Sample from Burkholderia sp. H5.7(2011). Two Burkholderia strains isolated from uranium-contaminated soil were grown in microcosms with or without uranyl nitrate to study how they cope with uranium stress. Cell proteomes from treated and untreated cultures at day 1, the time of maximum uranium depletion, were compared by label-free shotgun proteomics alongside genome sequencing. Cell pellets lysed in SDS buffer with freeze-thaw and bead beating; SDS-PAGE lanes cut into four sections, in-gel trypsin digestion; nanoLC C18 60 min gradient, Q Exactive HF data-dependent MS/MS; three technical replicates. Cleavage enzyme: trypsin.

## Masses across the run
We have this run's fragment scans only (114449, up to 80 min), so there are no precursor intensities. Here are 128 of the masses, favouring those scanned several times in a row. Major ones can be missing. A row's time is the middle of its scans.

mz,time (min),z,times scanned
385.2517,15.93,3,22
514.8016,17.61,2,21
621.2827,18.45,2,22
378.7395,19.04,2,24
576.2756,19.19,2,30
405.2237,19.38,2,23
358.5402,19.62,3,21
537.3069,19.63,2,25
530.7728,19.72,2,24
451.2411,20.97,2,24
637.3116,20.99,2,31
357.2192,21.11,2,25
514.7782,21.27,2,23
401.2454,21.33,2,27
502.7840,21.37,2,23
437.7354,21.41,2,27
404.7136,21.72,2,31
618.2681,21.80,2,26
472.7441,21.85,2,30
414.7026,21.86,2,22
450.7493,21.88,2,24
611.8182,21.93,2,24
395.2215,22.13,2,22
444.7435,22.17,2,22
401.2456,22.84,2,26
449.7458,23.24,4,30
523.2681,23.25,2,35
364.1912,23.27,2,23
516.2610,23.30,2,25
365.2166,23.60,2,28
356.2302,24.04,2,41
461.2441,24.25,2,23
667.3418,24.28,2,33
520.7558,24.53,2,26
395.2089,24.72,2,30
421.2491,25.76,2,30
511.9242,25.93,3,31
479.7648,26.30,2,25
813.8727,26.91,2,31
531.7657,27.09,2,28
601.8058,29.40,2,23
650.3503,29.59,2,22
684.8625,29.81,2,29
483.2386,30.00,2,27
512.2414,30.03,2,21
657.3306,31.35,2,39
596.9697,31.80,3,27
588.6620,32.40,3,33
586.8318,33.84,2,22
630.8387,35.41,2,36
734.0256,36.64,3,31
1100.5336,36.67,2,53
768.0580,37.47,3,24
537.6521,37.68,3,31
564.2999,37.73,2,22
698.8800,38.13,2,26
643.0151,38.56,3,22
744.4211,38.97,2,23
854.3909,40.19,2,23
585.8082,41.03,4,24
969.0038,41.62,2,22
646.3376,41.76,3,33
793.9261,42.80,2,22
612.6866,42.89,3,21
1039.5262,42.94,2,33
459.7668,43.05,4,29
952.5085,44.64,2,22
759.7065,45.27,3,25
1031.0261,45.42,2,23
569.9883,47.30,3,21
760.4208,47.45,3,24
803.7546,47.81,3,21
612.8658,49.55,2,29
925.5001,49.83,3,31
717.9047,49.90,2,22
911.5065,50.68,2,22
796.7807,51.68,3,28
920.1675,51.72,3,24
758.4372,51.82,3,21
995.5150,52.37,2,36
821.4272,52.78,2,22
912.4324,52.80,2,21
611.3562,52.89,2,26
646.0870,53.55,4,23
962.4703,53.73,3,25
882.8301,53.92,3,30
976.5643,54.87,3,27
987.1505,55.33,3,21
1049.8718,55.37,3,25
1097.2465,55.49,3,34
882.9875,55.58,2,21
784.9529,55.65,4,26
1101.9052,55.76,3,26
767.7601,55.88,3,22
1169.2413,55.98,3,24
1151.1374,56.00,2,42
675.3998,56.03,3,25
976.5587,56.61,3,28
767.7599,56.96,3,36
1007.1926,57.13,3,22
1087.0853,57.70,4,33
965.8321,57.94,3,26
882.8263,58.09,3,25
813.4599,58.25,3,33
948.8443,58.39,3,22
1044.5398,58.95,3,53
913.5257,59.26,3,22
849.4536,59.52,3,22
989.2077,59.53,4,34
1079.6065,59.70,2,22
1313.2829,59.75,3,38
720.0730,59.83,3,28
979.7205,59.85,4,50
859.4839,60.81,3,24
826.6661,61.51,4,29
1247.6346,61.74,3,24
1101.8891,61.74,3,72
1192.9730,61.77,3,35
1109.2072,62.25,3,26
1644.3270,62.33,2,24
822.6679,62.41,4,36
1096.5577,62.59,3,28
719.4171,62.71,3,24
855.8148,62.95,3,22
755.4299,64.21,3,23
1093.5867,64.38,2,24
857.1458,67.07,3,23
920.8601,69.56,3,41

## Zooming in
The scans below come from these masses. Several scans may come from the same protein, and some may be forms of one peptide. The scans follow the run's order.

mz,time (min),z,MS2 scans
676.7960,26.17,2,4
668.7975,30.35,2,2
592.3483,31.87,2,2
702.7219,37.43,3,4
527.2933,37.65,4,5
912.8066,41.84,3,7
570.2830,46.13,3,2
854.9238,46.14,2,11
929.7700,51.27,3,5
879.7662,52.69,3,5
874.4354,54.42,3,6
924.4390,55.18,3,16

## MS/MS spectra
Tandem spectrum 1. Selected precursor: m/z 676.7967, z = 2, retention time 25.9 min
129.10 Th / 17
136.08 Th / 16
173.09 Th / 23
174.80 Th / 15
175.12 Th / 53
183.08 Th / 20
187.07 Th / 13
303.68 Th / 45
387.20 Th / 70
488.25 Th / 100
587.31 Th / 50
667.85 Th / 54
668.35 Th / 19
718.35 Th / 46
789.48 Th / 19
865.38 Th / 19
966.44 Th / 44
Candidates:
1) EAGETM(ox)MVTPDR	98%
Peak annotations:
- 173.09: a2
- 175.12: y1
- 183.08: b2-18
- 187.07: int GE
- 387.20: y3
- 488.25: y4
- 587.31: y5
- 718.35: y6
- 966.44: y8

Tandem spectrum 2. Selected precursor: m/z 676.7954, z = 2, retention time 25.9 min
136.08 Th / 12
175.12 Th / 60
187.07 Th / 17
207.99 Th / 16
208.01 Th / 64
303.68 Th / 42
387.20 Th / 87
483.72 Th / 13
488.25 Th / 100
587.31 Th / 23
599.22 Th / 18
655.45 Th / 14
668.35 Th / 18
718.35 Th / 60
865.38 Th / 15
The same precursor as scan 1 and at about the same time. Recurring here: scan 1's y1, y3, y4, y5 and y6.
Candidates:
1) EAGETM(ox)MVTPDR	99%
Peak annotations:
- 175.12: y1
- 187.07: int GE
- 387.20: y3
- 483.72: y8(2+)
- 488.25: y4
- 587.31: y5
- 718.35: y6
- 865.38: y7

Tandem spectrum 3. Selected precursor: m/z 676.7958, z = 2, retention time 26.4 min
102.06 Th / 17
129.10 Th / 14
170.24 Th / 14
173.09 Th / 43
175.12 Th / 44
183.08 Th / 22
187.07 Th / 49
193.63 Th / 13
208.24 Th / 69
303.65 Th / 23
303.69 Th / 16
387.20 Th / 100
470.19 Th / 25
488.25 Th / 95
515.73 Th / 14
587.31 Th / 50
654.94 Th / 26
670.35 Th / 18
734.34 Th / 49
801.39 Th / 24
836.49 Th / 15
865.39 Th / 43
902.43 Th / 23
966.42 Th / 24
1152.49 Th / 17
Same precursor as scan 2 and at about the same time. A modification may sit on another residue here, which would move the fragments between the two sites. The peaks in common include that scan's y1, y3, y4, y5 and y7.
Candidates:
1) EAGETMM(ox)VTPDR	98%
Peak annotations:
- 102.06: a1
- 173.09: a2
- 175.12: y1
- 183.08: b2-18
- 187.07: int GE
- 387.20: y3
- 470.19: b5-18
- 488.25: y4
- 587.31: y5
- 670.35: y6-64
- 734.34: y6
- 801.39: y7-64
- 865.39: y7
- 902.43: y8-64
- 966.42: y8
- 1152.49: y10

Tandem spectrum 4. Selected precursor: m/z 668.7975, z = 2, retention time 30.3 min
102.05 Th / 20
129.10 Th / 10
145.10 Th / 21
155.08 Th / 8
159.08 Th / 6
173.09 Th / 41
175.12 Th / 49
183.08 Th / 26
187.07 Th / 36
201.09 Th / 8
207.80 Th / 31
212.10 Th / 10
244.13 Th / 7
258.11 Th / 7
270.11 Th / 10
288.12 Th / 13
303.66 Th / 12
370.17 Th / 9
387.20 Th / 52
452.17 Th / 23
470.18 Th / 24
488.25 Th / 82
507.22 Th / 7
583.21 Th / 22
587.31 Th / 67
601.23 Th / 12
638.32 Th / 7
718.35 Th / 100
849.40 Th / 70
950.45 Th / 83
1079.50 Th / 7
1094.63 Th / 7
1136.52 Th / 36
Compared with scan 2, this peptide measures about 16.00 Da lighter. The peaks in common include that scan's y1, y3, y4, y5 and y6. Moved by the same mass: scan 2's y7 to 849.40.
Candidates:
1) EAGETMMVTPDR	99%
Peak annotations:
- 102.05: a1
- 159.08: int GE-28
- 173.09: a2
- 175.12: y1
- 183.08: b2-18
- 187.07: int GE
- 201.09: b2
- 258.11: b3
- 270.11: int GET-18
- 288.12: int GET
- 370.17: y3-17
- 387.20: y3
- 470.18: b5-18
- 488.25: y4
- 587.31: y5
- 601.23: b6-18
- 718.35: y6
- 849.40: y7
- 950.45: y8
- 1079.50: y9
- 1136.52: y10

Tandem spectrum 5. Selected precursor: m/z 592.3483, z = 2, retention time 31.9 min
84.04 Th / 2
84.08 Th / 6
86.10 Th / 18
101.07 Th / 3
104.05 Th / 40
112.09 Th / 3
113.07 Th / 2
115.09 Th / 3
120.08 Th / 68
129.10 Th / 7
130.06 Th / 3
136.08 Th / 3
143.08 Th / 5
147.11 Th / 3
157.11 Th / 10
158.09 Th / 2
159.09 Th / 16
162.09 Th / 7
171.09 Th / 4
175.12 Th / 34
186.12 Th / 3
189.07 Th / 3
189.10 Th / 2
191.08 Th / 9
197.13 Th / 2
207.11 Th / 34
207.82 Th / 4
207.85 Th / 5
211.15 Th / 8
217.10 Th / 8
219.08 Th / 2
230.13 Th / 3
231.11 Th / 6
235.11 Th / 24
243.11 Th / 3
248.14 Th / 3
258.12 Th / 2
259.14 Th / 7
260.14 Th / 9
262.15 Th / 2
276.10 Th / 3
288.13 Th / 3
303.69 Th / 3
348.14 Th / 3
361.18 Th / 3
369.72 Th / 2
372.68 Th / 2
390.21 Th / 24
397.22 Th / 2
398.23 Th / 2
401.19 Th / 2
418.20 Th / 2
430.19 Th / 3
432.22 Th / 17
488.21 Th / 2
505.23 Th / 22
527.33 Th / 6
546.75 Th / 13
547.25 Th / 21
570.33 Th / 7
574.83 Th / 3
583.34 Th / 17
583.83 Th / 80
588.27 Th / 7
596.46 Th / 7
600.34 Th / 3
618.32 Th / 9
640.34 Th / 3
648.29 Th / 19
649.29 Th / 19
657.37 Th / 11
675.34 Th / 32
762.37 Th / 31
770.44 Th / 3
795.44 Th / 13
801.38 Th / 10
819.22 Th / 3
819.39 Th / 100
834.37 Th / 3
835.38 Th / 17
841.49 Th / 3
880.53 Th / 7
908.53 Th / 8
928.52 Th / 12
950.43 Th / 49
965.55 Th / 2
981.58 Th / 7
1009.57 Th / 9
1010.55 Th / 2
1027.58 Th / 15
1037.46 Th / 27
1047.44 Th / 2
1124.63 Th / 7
Candidates:
1) RVSALGPGGLTR	99%
Peak annotations:
- 86.10: imm(L/I)
- 112.09: imm(R-17)
- 157.11: y1-18
- 158.09: y1-17
- 175.12: y1
- 259.14: y2-17
- 369.72: b8(2+)
- 397.22: b4-17
- 398.23: b9(2+)
- 527.33: b5
- 583.34: parent-18(2+)
- 583.83: parent-17(2+)
- 600.34: y6
- 640.34: y7-17
- 657.37: y7
- 770.44: y8
- 795.44: b9
- 841.49: y9
- 880.53: a10
- 908.53: b10
- 928.52: y10
- 981.58: a11
- 1009.57: b11
- 1010.55: y11-17
- 1027.58: y11
Probably mixed in: FSMGSGIDQSR, 2+, precursor 592.77. Ions: b2 235.11, y2 262.15, y3 390.21, y4 505.23, y5 618.32, y6 675.34, y7 762.37, y8 819.39, y9 950.43, y10 1037.46

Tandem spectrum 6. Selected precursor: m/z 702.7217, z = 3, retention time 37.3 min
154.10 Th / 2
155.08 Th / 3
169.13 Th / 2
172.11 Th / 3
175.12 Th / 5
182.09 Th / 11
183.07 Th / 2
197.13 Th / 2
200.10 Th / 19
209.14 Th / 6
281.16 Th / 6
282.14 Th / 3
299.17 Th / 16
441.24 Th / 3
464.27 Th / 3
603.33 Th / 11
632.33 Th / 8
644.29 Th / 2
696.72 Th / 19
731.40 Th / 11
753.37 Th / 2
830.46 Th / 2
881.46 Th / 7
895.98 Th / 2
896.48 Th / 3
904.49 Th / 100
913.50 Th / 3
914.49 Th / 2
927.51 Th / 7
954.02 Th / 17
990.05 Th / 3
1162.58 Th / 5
Candidates:
1) QAVPC(cam)LRPEKPVVGTGIER	90%
Peak annotations:
- 169.13: int VP-28
- 172.11: a2
- 175.12: y1
- 182.09: b2-18
- 183.07: b2-17
- 197.13: int VP
- 200.10: b2
- 281.16: b3-18
- 282.14: b3-17
- 299.17: b3
- 464.27: y9(2+)
- 603.33: y16(3+)
- 632.33: y6
- 696.72: parent-18(3+)
- 731.40: y7
- 753.37: int PC(cam)LRPE
- 830.46: y8
- 895.98: y16-17(2+)
- 896.48: y16-17(2+) isotope
- 904.49: y16(2+)
- 927.51: y9
- 954.02: y17(2+)

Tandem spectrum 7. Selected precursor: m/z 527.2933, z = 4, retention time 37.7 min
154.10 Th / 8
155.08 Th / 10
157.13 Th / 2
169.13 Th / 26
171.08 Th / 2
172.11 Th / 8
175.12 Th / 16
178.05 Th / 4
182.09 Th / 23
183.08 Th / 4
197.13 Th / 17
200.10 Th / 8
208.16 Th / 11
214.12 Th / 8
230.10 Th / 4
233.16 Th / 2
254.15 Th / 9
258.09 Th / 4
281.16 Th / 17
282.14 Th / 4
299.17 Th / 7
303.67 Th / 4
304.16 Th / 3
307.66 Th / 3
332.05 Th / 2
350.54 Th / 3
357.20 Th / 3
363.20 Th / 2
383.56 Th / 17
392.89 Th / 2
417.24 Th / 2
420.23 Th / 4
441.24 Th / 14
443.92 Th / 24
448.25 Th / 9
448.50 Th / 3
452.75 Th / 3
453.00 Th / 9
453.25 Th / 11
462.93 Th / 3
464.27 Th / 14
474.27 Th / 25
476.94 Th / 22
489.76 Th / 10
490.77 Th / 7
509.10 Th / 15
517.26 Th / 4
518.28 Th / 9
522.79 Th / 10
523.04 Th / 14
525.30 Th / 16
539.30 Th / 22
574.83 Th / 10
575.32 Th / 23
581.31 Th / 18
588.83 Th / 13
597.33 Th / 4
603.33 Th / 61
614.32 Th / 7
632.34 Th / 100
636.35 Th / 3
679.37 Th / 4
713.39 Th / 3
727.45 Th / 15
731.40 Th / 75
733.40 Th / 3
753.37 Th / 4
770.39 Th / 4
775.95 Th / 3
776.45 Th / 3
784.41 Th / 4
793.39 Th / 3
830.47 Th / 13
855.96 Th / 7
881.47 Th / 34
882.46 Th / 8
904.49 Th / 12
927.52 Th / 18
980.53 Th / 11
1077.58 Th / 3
The same neutral mass as scan 6, at another charge and at about the same time. Shared peaks include that scan's y1, y6, y7, y8, y9, y9(2+), y16(2+) and y16(3+).
Candidates:
1) QAVPC(cam)LRPEKPVVGTGIER	99%
Peak annotations:
- 169.13: int VP-28
- 172.11: a2
- 175.12: y1
- 182.09: b2-18
- 183.08: b2-17
- 197.13: int VP
- 200.10: b2
- 230.10: int PC(cam)-28
- 258.09: int PC(cam)
- 281.16: b3-18
- 282.14: b3-17
- 299.17: b3
- 304.16: y2
- 307.66: y6-18(2+)
- 357.20: y7-18(2+)
- 417.24: y3
- 452.75: b8-18(2+)
- 464.27: y9(2+)
- 474.27: y4
- 517.26: b9-18(2+)
- 522.79: parent-18(4+)
- 523.04: parent-17(4+)
- 575.32: y5
- 581.31: b10-18(2+)
- 603.33: y16(3+)
- 614.32: y6-18
- 632.34: y6
- 636.35: y17(3+)
- 679.37: b12-18(2+)
- 713.39: y7-18
- 731.40: y7
- 753.37: int PC(cam)LRPE
- 775.95: y14(2+)
- 776.45: y14(2+) isotope
- 830.47: y8
- 855.96: y15(2+)
- 904.49: y16(2+)
- 927.52: y9

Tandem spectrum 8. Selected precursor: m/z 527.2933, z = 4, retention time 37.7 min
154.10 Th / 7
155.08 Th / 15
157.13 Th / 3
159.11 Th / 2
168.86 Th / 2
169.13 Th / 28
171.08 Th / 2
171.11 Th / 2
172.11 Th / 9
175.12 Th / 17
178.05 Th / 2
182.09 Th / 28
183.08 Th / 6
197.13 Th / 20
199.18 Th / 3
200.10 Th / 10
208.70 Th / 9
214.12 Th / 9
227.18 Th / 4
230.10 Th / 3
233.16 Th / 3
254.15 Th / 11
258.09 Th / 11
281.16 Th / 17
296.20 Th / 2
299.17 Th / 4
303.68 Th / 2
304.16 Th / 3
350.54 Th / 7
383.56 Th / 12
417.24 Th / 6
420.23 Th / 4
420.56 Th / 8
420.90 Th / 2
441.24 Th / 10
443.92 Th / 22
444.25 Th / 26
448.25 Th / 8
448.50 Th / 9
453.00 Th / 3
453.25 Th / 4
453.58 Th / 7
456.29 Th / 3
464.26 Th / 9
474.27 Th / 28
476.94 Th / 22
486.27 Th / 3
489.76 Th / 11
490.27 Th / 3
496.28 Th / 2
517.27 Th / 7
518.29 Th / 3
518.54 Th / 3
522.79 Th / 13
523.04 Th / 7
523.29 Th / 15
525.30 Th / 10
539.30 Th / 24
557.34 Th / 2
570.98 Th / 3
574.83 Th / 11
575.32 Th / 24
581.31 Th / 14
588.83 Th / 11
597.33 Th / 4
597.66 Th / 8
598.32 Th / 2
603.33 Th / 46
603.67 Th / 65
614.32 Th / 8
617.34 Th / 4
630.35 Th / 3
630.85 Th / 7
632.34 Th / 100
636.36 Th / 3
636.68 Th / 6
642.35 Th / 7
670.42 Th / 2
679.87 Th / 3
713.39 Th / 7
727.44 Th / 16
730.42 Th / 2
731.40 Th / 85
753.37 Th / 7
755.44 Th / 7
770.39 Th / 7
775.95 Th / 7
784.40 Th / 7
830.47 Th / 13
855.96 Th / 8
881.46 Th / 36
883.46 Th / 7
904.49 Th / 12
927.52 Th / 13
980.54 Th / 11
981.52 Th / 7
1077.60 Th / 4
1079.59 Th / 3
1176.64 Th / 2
Same precursor as scan 7 and at about the same time. Recurring here: that scan's y8, y9, y9(2+), y14(2+), y15(2+), y16(2+), y16(3+) and y17(3+).
Candidates:
1) QAVPC(cam)LRPEKPVVGTGIER	99%
Peak annotations:
- 169.13: int VP-28
- 171.11: int AV
- 172.11: a2
- 175.12: y1
- 182.09: b2-18
- 183.08: b2-17
- 197.13: int VP
- 200.10: b2
- 230.10: int PC(cam)-28
- 258.09: int PC(cam)
- 281.16: b3-18
- 296.20: int PVV
- 299.17: b3
- 304.16: y2
- 417.24: y3
- 464.26: y9(2+)
- 474.27: y4
- 517.27: b9-18(2+)
- 522.79: parent-18(4+)
- 523.04: parent-17(4+)
- 523.29: parent-17(4+) isotope
- 570.98: y15(3+)
- 575.32: y5
- 581.31: b10-18(2+)
- 603.33: y16(3+)
- 603.67: y16(3+) isotope
- 614.32: y6-18
- 632.34: y6
- 636.36: y17(3+)
- 713.39: y7-18
- 731.40: y7
- 753.37: int PC(cam)LRPE
- 775.95: y14(2+)
- 830.47: y8
- 855.96: y15(2+)
- 904.49: y16(2+)
- 927.52: y9
- 980.54: y18-18(2+)

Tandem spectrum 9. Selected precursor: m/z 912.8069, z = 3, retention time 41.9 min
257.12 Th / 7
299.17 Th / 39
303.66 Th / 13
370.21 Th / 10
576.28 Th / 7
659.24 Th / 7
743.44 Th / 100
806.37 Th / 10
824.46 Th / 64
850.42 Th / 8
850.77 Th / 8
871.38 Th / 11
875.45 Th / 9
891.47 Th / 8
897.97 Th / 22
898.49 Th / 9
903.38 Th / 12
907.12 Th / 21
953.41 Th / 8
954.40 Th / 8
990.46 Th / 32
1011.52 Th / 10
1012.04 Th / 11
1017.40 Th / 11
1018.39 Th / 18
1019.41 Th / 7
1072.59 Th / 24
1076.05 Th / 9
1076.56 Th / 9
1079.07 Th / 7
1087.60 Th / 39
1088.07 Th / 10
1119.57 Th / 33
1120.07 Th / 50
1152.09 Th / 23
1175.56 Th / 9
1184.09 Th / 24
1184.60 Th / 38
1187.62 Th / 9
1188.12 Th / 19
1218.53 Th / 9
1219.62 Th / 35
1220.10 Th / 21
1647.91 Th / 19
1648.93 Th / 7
Candidates:
1) LGQAESENLM(ox)PHDLINSKPISSAIR	90%
Peak annotations:
- 257.12: int GQA
- 299.17: b3
- 370.21: b4
- 743.44: y7
- 824.46: y15(2+)
- 891.47: parent-64(3+)
- 897.97: y16(2+)
- 907.12: parent-17(3+)
- 1011.52: y18(2+)
- 1072.59: y10
- 1076.05: y19(2+)
- 1119.57: y20(2+)
- 1120.07: y20(2+) isotope
- 1152.09: y21-64(2+)
- 1175.56: y21-17(2+)
- 1184.09: y21(2+)
- 1184.60: y21(2+) isotope
- 1219.62: y22(2+)
- 1647.91: y15

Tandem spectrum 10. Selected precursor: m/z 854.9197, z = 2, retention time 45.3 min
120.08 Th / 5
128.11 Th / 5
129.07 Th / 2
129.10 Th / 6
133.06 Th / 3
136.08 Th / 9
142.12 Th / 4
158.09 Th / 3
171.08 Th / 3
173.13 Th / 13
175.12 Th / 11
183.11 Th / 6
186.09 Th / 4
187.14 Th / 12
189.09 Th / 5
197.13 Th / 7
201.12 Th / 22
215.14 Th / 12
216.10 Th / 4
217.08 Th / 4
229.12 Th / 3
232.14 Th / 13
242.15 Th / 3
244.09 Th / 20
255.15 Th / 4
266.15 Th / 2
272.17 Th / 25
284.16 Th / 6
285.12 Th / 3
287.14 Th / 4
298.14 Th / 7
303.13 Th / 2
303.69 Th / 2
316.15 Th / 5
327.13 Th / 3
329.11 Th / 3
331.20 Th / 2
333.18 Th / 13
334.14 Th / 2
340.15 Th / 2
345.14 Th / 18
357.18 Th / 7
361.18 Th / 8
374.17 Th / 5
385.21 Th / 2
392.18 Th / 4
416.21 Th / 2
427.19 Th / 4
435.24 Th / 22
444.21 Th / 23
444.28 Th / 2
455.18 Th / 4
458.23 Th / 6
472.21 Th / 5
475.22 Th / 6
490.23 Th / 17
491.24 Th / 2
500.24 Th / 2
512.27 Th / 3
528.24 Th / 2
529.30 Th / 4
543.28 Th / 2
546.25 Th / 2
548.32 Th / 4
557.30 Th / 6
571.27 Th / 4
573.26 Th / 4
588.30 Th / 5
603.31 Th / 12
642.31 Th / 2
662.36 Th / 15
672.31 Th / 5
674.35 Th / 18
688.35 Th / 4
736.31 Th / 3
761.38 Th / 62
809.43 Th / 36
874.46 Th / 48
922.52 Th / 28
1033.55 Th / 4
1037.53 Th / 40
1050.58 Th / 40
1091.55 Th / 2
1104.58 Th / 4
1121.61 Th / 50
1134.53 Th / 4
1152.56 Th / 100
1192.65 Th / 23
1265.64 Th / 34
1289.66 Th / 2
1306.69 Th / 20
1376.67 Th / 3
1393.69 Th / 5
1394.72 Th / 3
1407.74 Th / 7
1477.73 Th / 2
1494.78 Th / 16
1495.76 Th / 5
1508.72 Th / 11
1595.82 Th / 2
Candidates:
1) VTDQIDYLSAIEEGR	99%
Peak annotations:
- 136.08: imm(Y)
- 158.09: y1-17
- 173.13: a2
- 175.12: y1
- 183.11: b2-18
- 189.09: int TD-28
- 201.12: b2
- 216.10: int DQ-28
- 217.08: int TD
- 229.12: int ID
- 232.14: y2
- 242.15: int QI
- 244.09: int DQ
- 298.14: b3-18
- 316.15: b3
- 327.13: int TDQ-18
- 345.14: int TDQ
- 357.18: int DQI
- 361.18: y3
- 392.18: int IDY
- 416.21: a4
- 444.21: b4
- 472.21: y4-18
- 490.23: y4
- 529.30: a5
- 557.30: b5
- 603.31: y5
- 672.31: b6
- 674.35: y6
- 688.35: y12-18(2+)
- 761.38: y7
- 874.46: y8
- 1037.53: y9
- 1134.53: y10-18
- 1152.56: y10
- 1265.64: y11
- 1376.67: y12-17
- 1393.69: y12
- 1508.72: y13
Probably mixed in: ITSTNAAQIFNLYPR, 2+, precursor 854.96. Ions: b2 215.14, y2 272.17, y3 435.24, y4 548.32, b6 588.30, y5 662.36, y6 809.43, y7 922.52, y8 1050.58, y9 1121.61, y10 1192.65, y11 1306.69, y12 1407.74, y13 1494.78, y14 1595.82

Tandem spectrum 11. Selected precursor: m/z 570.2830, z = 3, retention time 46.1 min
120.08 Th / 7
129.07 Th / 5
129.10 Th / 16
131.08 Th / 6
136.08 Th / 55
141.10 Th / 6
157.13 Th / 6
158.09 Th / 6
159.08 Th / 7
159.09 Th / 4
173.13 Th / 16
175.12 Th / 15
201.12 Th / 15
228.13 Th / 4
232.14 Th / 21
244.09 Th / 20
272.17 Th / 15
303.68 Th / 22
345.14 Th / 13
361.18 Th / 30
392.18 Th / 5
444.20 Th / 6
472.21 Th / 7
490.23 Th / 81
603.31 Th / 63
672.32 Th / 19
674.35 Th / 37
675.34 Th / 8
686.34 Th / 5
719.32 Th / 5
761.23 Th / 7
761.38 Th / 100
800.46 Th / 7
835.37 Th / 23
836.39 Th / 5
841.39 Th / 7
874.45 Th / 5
Same neutral mass as scan 10, in a different charge state. Shared peaks include scan 10's y1, y2, y3, y4, y5, y6, y7 and y8.
Candidates:
1) VTDQIDYLSAIEEGR	99%
Peak annotations:
- 131.08: int SA-28
- 136.08: imm(Y)
- 158.09: y1-17
- 159.08: int SA
- 173.13: a2
- 175.12: y1
- 201.12: b2
- 232.14: y2
- 244.09: int DQ
- 345.14: int TDQ
- 361.18: y3
- 392.18: int IDY
- 444.20: b4
- 472.21: y4-18
- 490.23: y4
- 603.31: y5
- 672.32: b6
- 674.35: y6
- 761.38: y7
- 835.37: b7
- 874.45: y8

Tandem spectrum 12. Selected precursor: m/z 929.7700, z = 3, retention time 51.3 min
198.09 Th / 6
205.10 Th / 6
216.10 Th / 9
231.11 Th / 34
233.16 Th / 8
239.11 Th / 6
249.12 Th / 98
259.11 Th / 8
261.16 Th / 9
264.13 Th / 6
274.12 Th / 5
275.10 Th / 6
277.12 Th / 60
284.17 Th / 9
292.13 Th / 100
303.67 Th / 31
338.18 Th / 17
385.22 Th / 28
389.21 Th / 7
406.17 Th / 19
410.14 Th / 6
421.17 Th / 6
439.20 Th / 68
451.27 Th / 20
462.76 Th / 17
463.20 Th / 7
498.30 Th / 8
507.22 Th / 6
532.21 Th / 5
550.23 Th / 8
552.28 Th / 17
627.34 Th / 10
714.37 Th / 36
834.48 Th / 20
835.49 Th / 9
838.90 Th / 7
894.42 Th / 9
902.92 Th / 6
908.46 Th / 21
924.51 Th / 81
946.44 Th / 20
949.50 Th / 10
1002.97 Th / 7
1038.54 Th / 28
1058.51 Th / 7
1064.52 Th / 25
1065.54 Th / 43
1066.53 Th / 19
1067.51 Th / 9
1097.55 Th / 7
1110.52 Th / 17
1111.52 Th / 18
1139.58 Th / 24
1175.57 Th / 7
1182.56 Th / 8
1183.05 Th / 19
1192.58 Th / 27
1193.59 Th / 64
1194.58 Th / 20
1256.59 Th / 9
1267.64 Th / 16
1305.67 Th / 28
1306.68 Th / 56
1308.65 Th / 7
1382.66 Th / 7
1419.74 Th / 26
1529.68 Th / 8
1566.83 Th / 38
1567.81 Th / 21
Candidates:
1) EFFGSSQLSQFM(ox)DQTNPLSEITHK	99%
Peak annotations:
- 249.12: a2
- 259.11: b2-18
- 274.12: int FGS-18
- 277.12: b2
- 284.17: y2
- 292.13: int FGS
- 385.22: y3
- 406.17: b3-18
- 439.20: int FFGS
- 462.76: y8(2+)
- 463.20: b4-18
- 498.30: y4
- 550.23: b5-18
- 627.34: y5
- 714.37: y6
- 838.90: y14(2+)
- 894.42: y15-17(2+)
- 902.92: y15(2+)
- 924.51: y8
- 946.44: y16(2+)
- 1002.97: y17(2+)
- 1038.54: y9
- 1058.51: y18-17(2+)
- 1110.52: y19(2+)
- 1111.52: b10
- 1139.58: y10
- 1182.56: y21(2+)
- 1267.64: y11
- 1382.66: y12

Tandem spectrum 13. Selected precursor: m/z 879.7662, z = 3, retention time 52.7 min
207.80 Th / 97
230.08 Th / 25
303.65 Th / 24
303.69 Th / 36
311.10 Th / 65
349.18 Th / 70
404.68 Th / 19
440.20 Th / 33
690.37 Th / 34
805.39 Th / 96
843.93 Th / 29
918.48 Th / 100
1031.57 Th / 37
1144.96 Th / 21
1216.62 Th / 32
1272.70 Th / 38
Candidates:
1) YM(ox)IAQANAAIDENGQLIDELVSSR	90%
Peak annotations:
- 311.10: b2
- 349.18: y3
- 690.37: y6
- 805.39: y7
- 918.48: y8
- 1031.57: y9
- 1216.62: y11

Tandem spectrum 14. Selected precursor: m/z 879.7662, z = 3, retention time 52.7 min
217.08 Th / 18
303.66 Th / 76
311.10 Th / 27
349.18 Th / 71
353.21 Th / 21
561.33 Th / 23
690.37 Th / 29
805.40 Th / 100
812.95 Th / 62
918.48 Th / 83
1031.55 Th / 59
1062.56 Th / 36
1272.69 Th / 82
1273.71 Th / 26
The same precursor as scan 13 and at about the same time. Recurring here: scan 13's b2, y3, y6, y7, y8 and y9.
Candidates:
1) YM(ox)IAQANAAIDENGQLIDELVSSR	90%
Peak annotations:
- 311.10: b2
- 349.18: y3
- 561.33: y5
- 690.37: y6
- 805.40: y7
- 918.48: y8
- 1031.55: y9

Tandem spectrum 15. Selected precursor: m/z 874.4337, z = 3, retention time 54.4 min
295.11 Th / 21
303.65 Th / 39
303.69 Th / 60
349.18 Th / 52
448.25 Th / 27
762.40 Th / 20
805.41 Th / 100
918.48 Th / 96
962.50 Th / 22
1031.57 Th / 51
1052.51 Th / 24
Compared with scan 13, this peptide measures about 16.00 Da lighter. The peaks in common include that scan's y3, y7, y8 and y9. Shifted by that mass: that scan's b2 to 295.11.
Candidates:
1) YMIAQANAAIDENGQLIDELVSSR	90%
Peak annotations:
- 295.11: b2
- 349.18: y3
- 448.25: y4
- 805.41: y7
- 918.48: y8
- 1031.57: y9

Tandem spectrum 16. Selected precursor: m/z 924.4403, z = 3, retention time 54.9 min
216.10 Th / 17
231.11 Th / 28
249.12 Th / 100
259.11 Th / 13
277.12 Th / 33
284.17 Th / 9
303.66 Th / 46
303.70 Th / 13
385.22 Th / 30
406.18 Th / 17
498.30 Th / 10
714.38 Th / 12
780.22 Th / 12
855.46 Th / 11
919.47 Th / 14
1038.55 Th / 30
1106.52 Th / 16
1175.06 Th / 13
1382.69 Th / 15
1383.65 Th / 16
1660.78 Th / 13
Against scan 12, the neutral mass is about 15.99 Da lighter. Shared peaks include that scan's b2, y2, y3, y4, y6, y9 and y12.
Candidates:
1) EFFGSSQLSQFMDQTNPLSEITHK	90%
Peak annotations:
- 216.10: int SQ
- 249.12: a2
- 259.11: b2-18
- 277.12: b2
- 284.17: y2
- 385.22: y3
- 406.18: b3-18
- 498.30: y4
- 714.38: y6
- 1038.55: y9
- 1382.69: y12
- 1660.78: y14

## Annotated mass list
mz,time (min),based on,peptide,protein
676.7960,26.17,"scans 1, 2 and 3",EAGETM(ox)MVTPDR,rpoB
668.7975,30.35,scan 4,EAGETMMVTPDR,rpoB
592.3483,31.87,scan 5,RVSALGPGGLTR,rpoB
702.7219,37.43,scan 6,QAVPC(cam)LRPEKPVVGTGIER,rpoB
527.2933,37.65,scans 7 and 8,QAVPC(cam)LRPEKPVVGTGIER,rpoB
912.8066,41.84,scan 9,LGQAESENLM(ox)PHDLINSKPISSAIR,rpoB
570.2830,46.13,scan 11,VTDQIDYLSAIEEGR,rpoB
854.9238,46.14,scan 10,VTDQIDYLSAIEEGR,rpoB
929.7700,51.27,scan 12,EFFGSSQLSQFM(ox)DQTNPLSEITHK,rpoB
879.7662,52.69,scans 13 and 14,YM(ox)IAQANAAIDENGQLIDELVSSR,rpoB
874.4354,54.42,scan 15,YMIAQANAAIDENGQLIDELVSSR,rpoB
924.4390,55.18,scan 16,EFFGSSQLSQFMDQTNPLSEITHK,rpoB

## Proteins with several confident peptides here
- Scans 1, 2, 3, 4, 5, 6, 7, 8, 9, 10, 11, 12, 13, 14, 15 and 16: 7 peptides of DNA-directed RNA polymerase subunit beta (rpoB, A0A0J5VT28, Burkholderia cepacia). These scans cover residues 485-533, 535-546, 605-655 and 694-712 of its 1368 residues.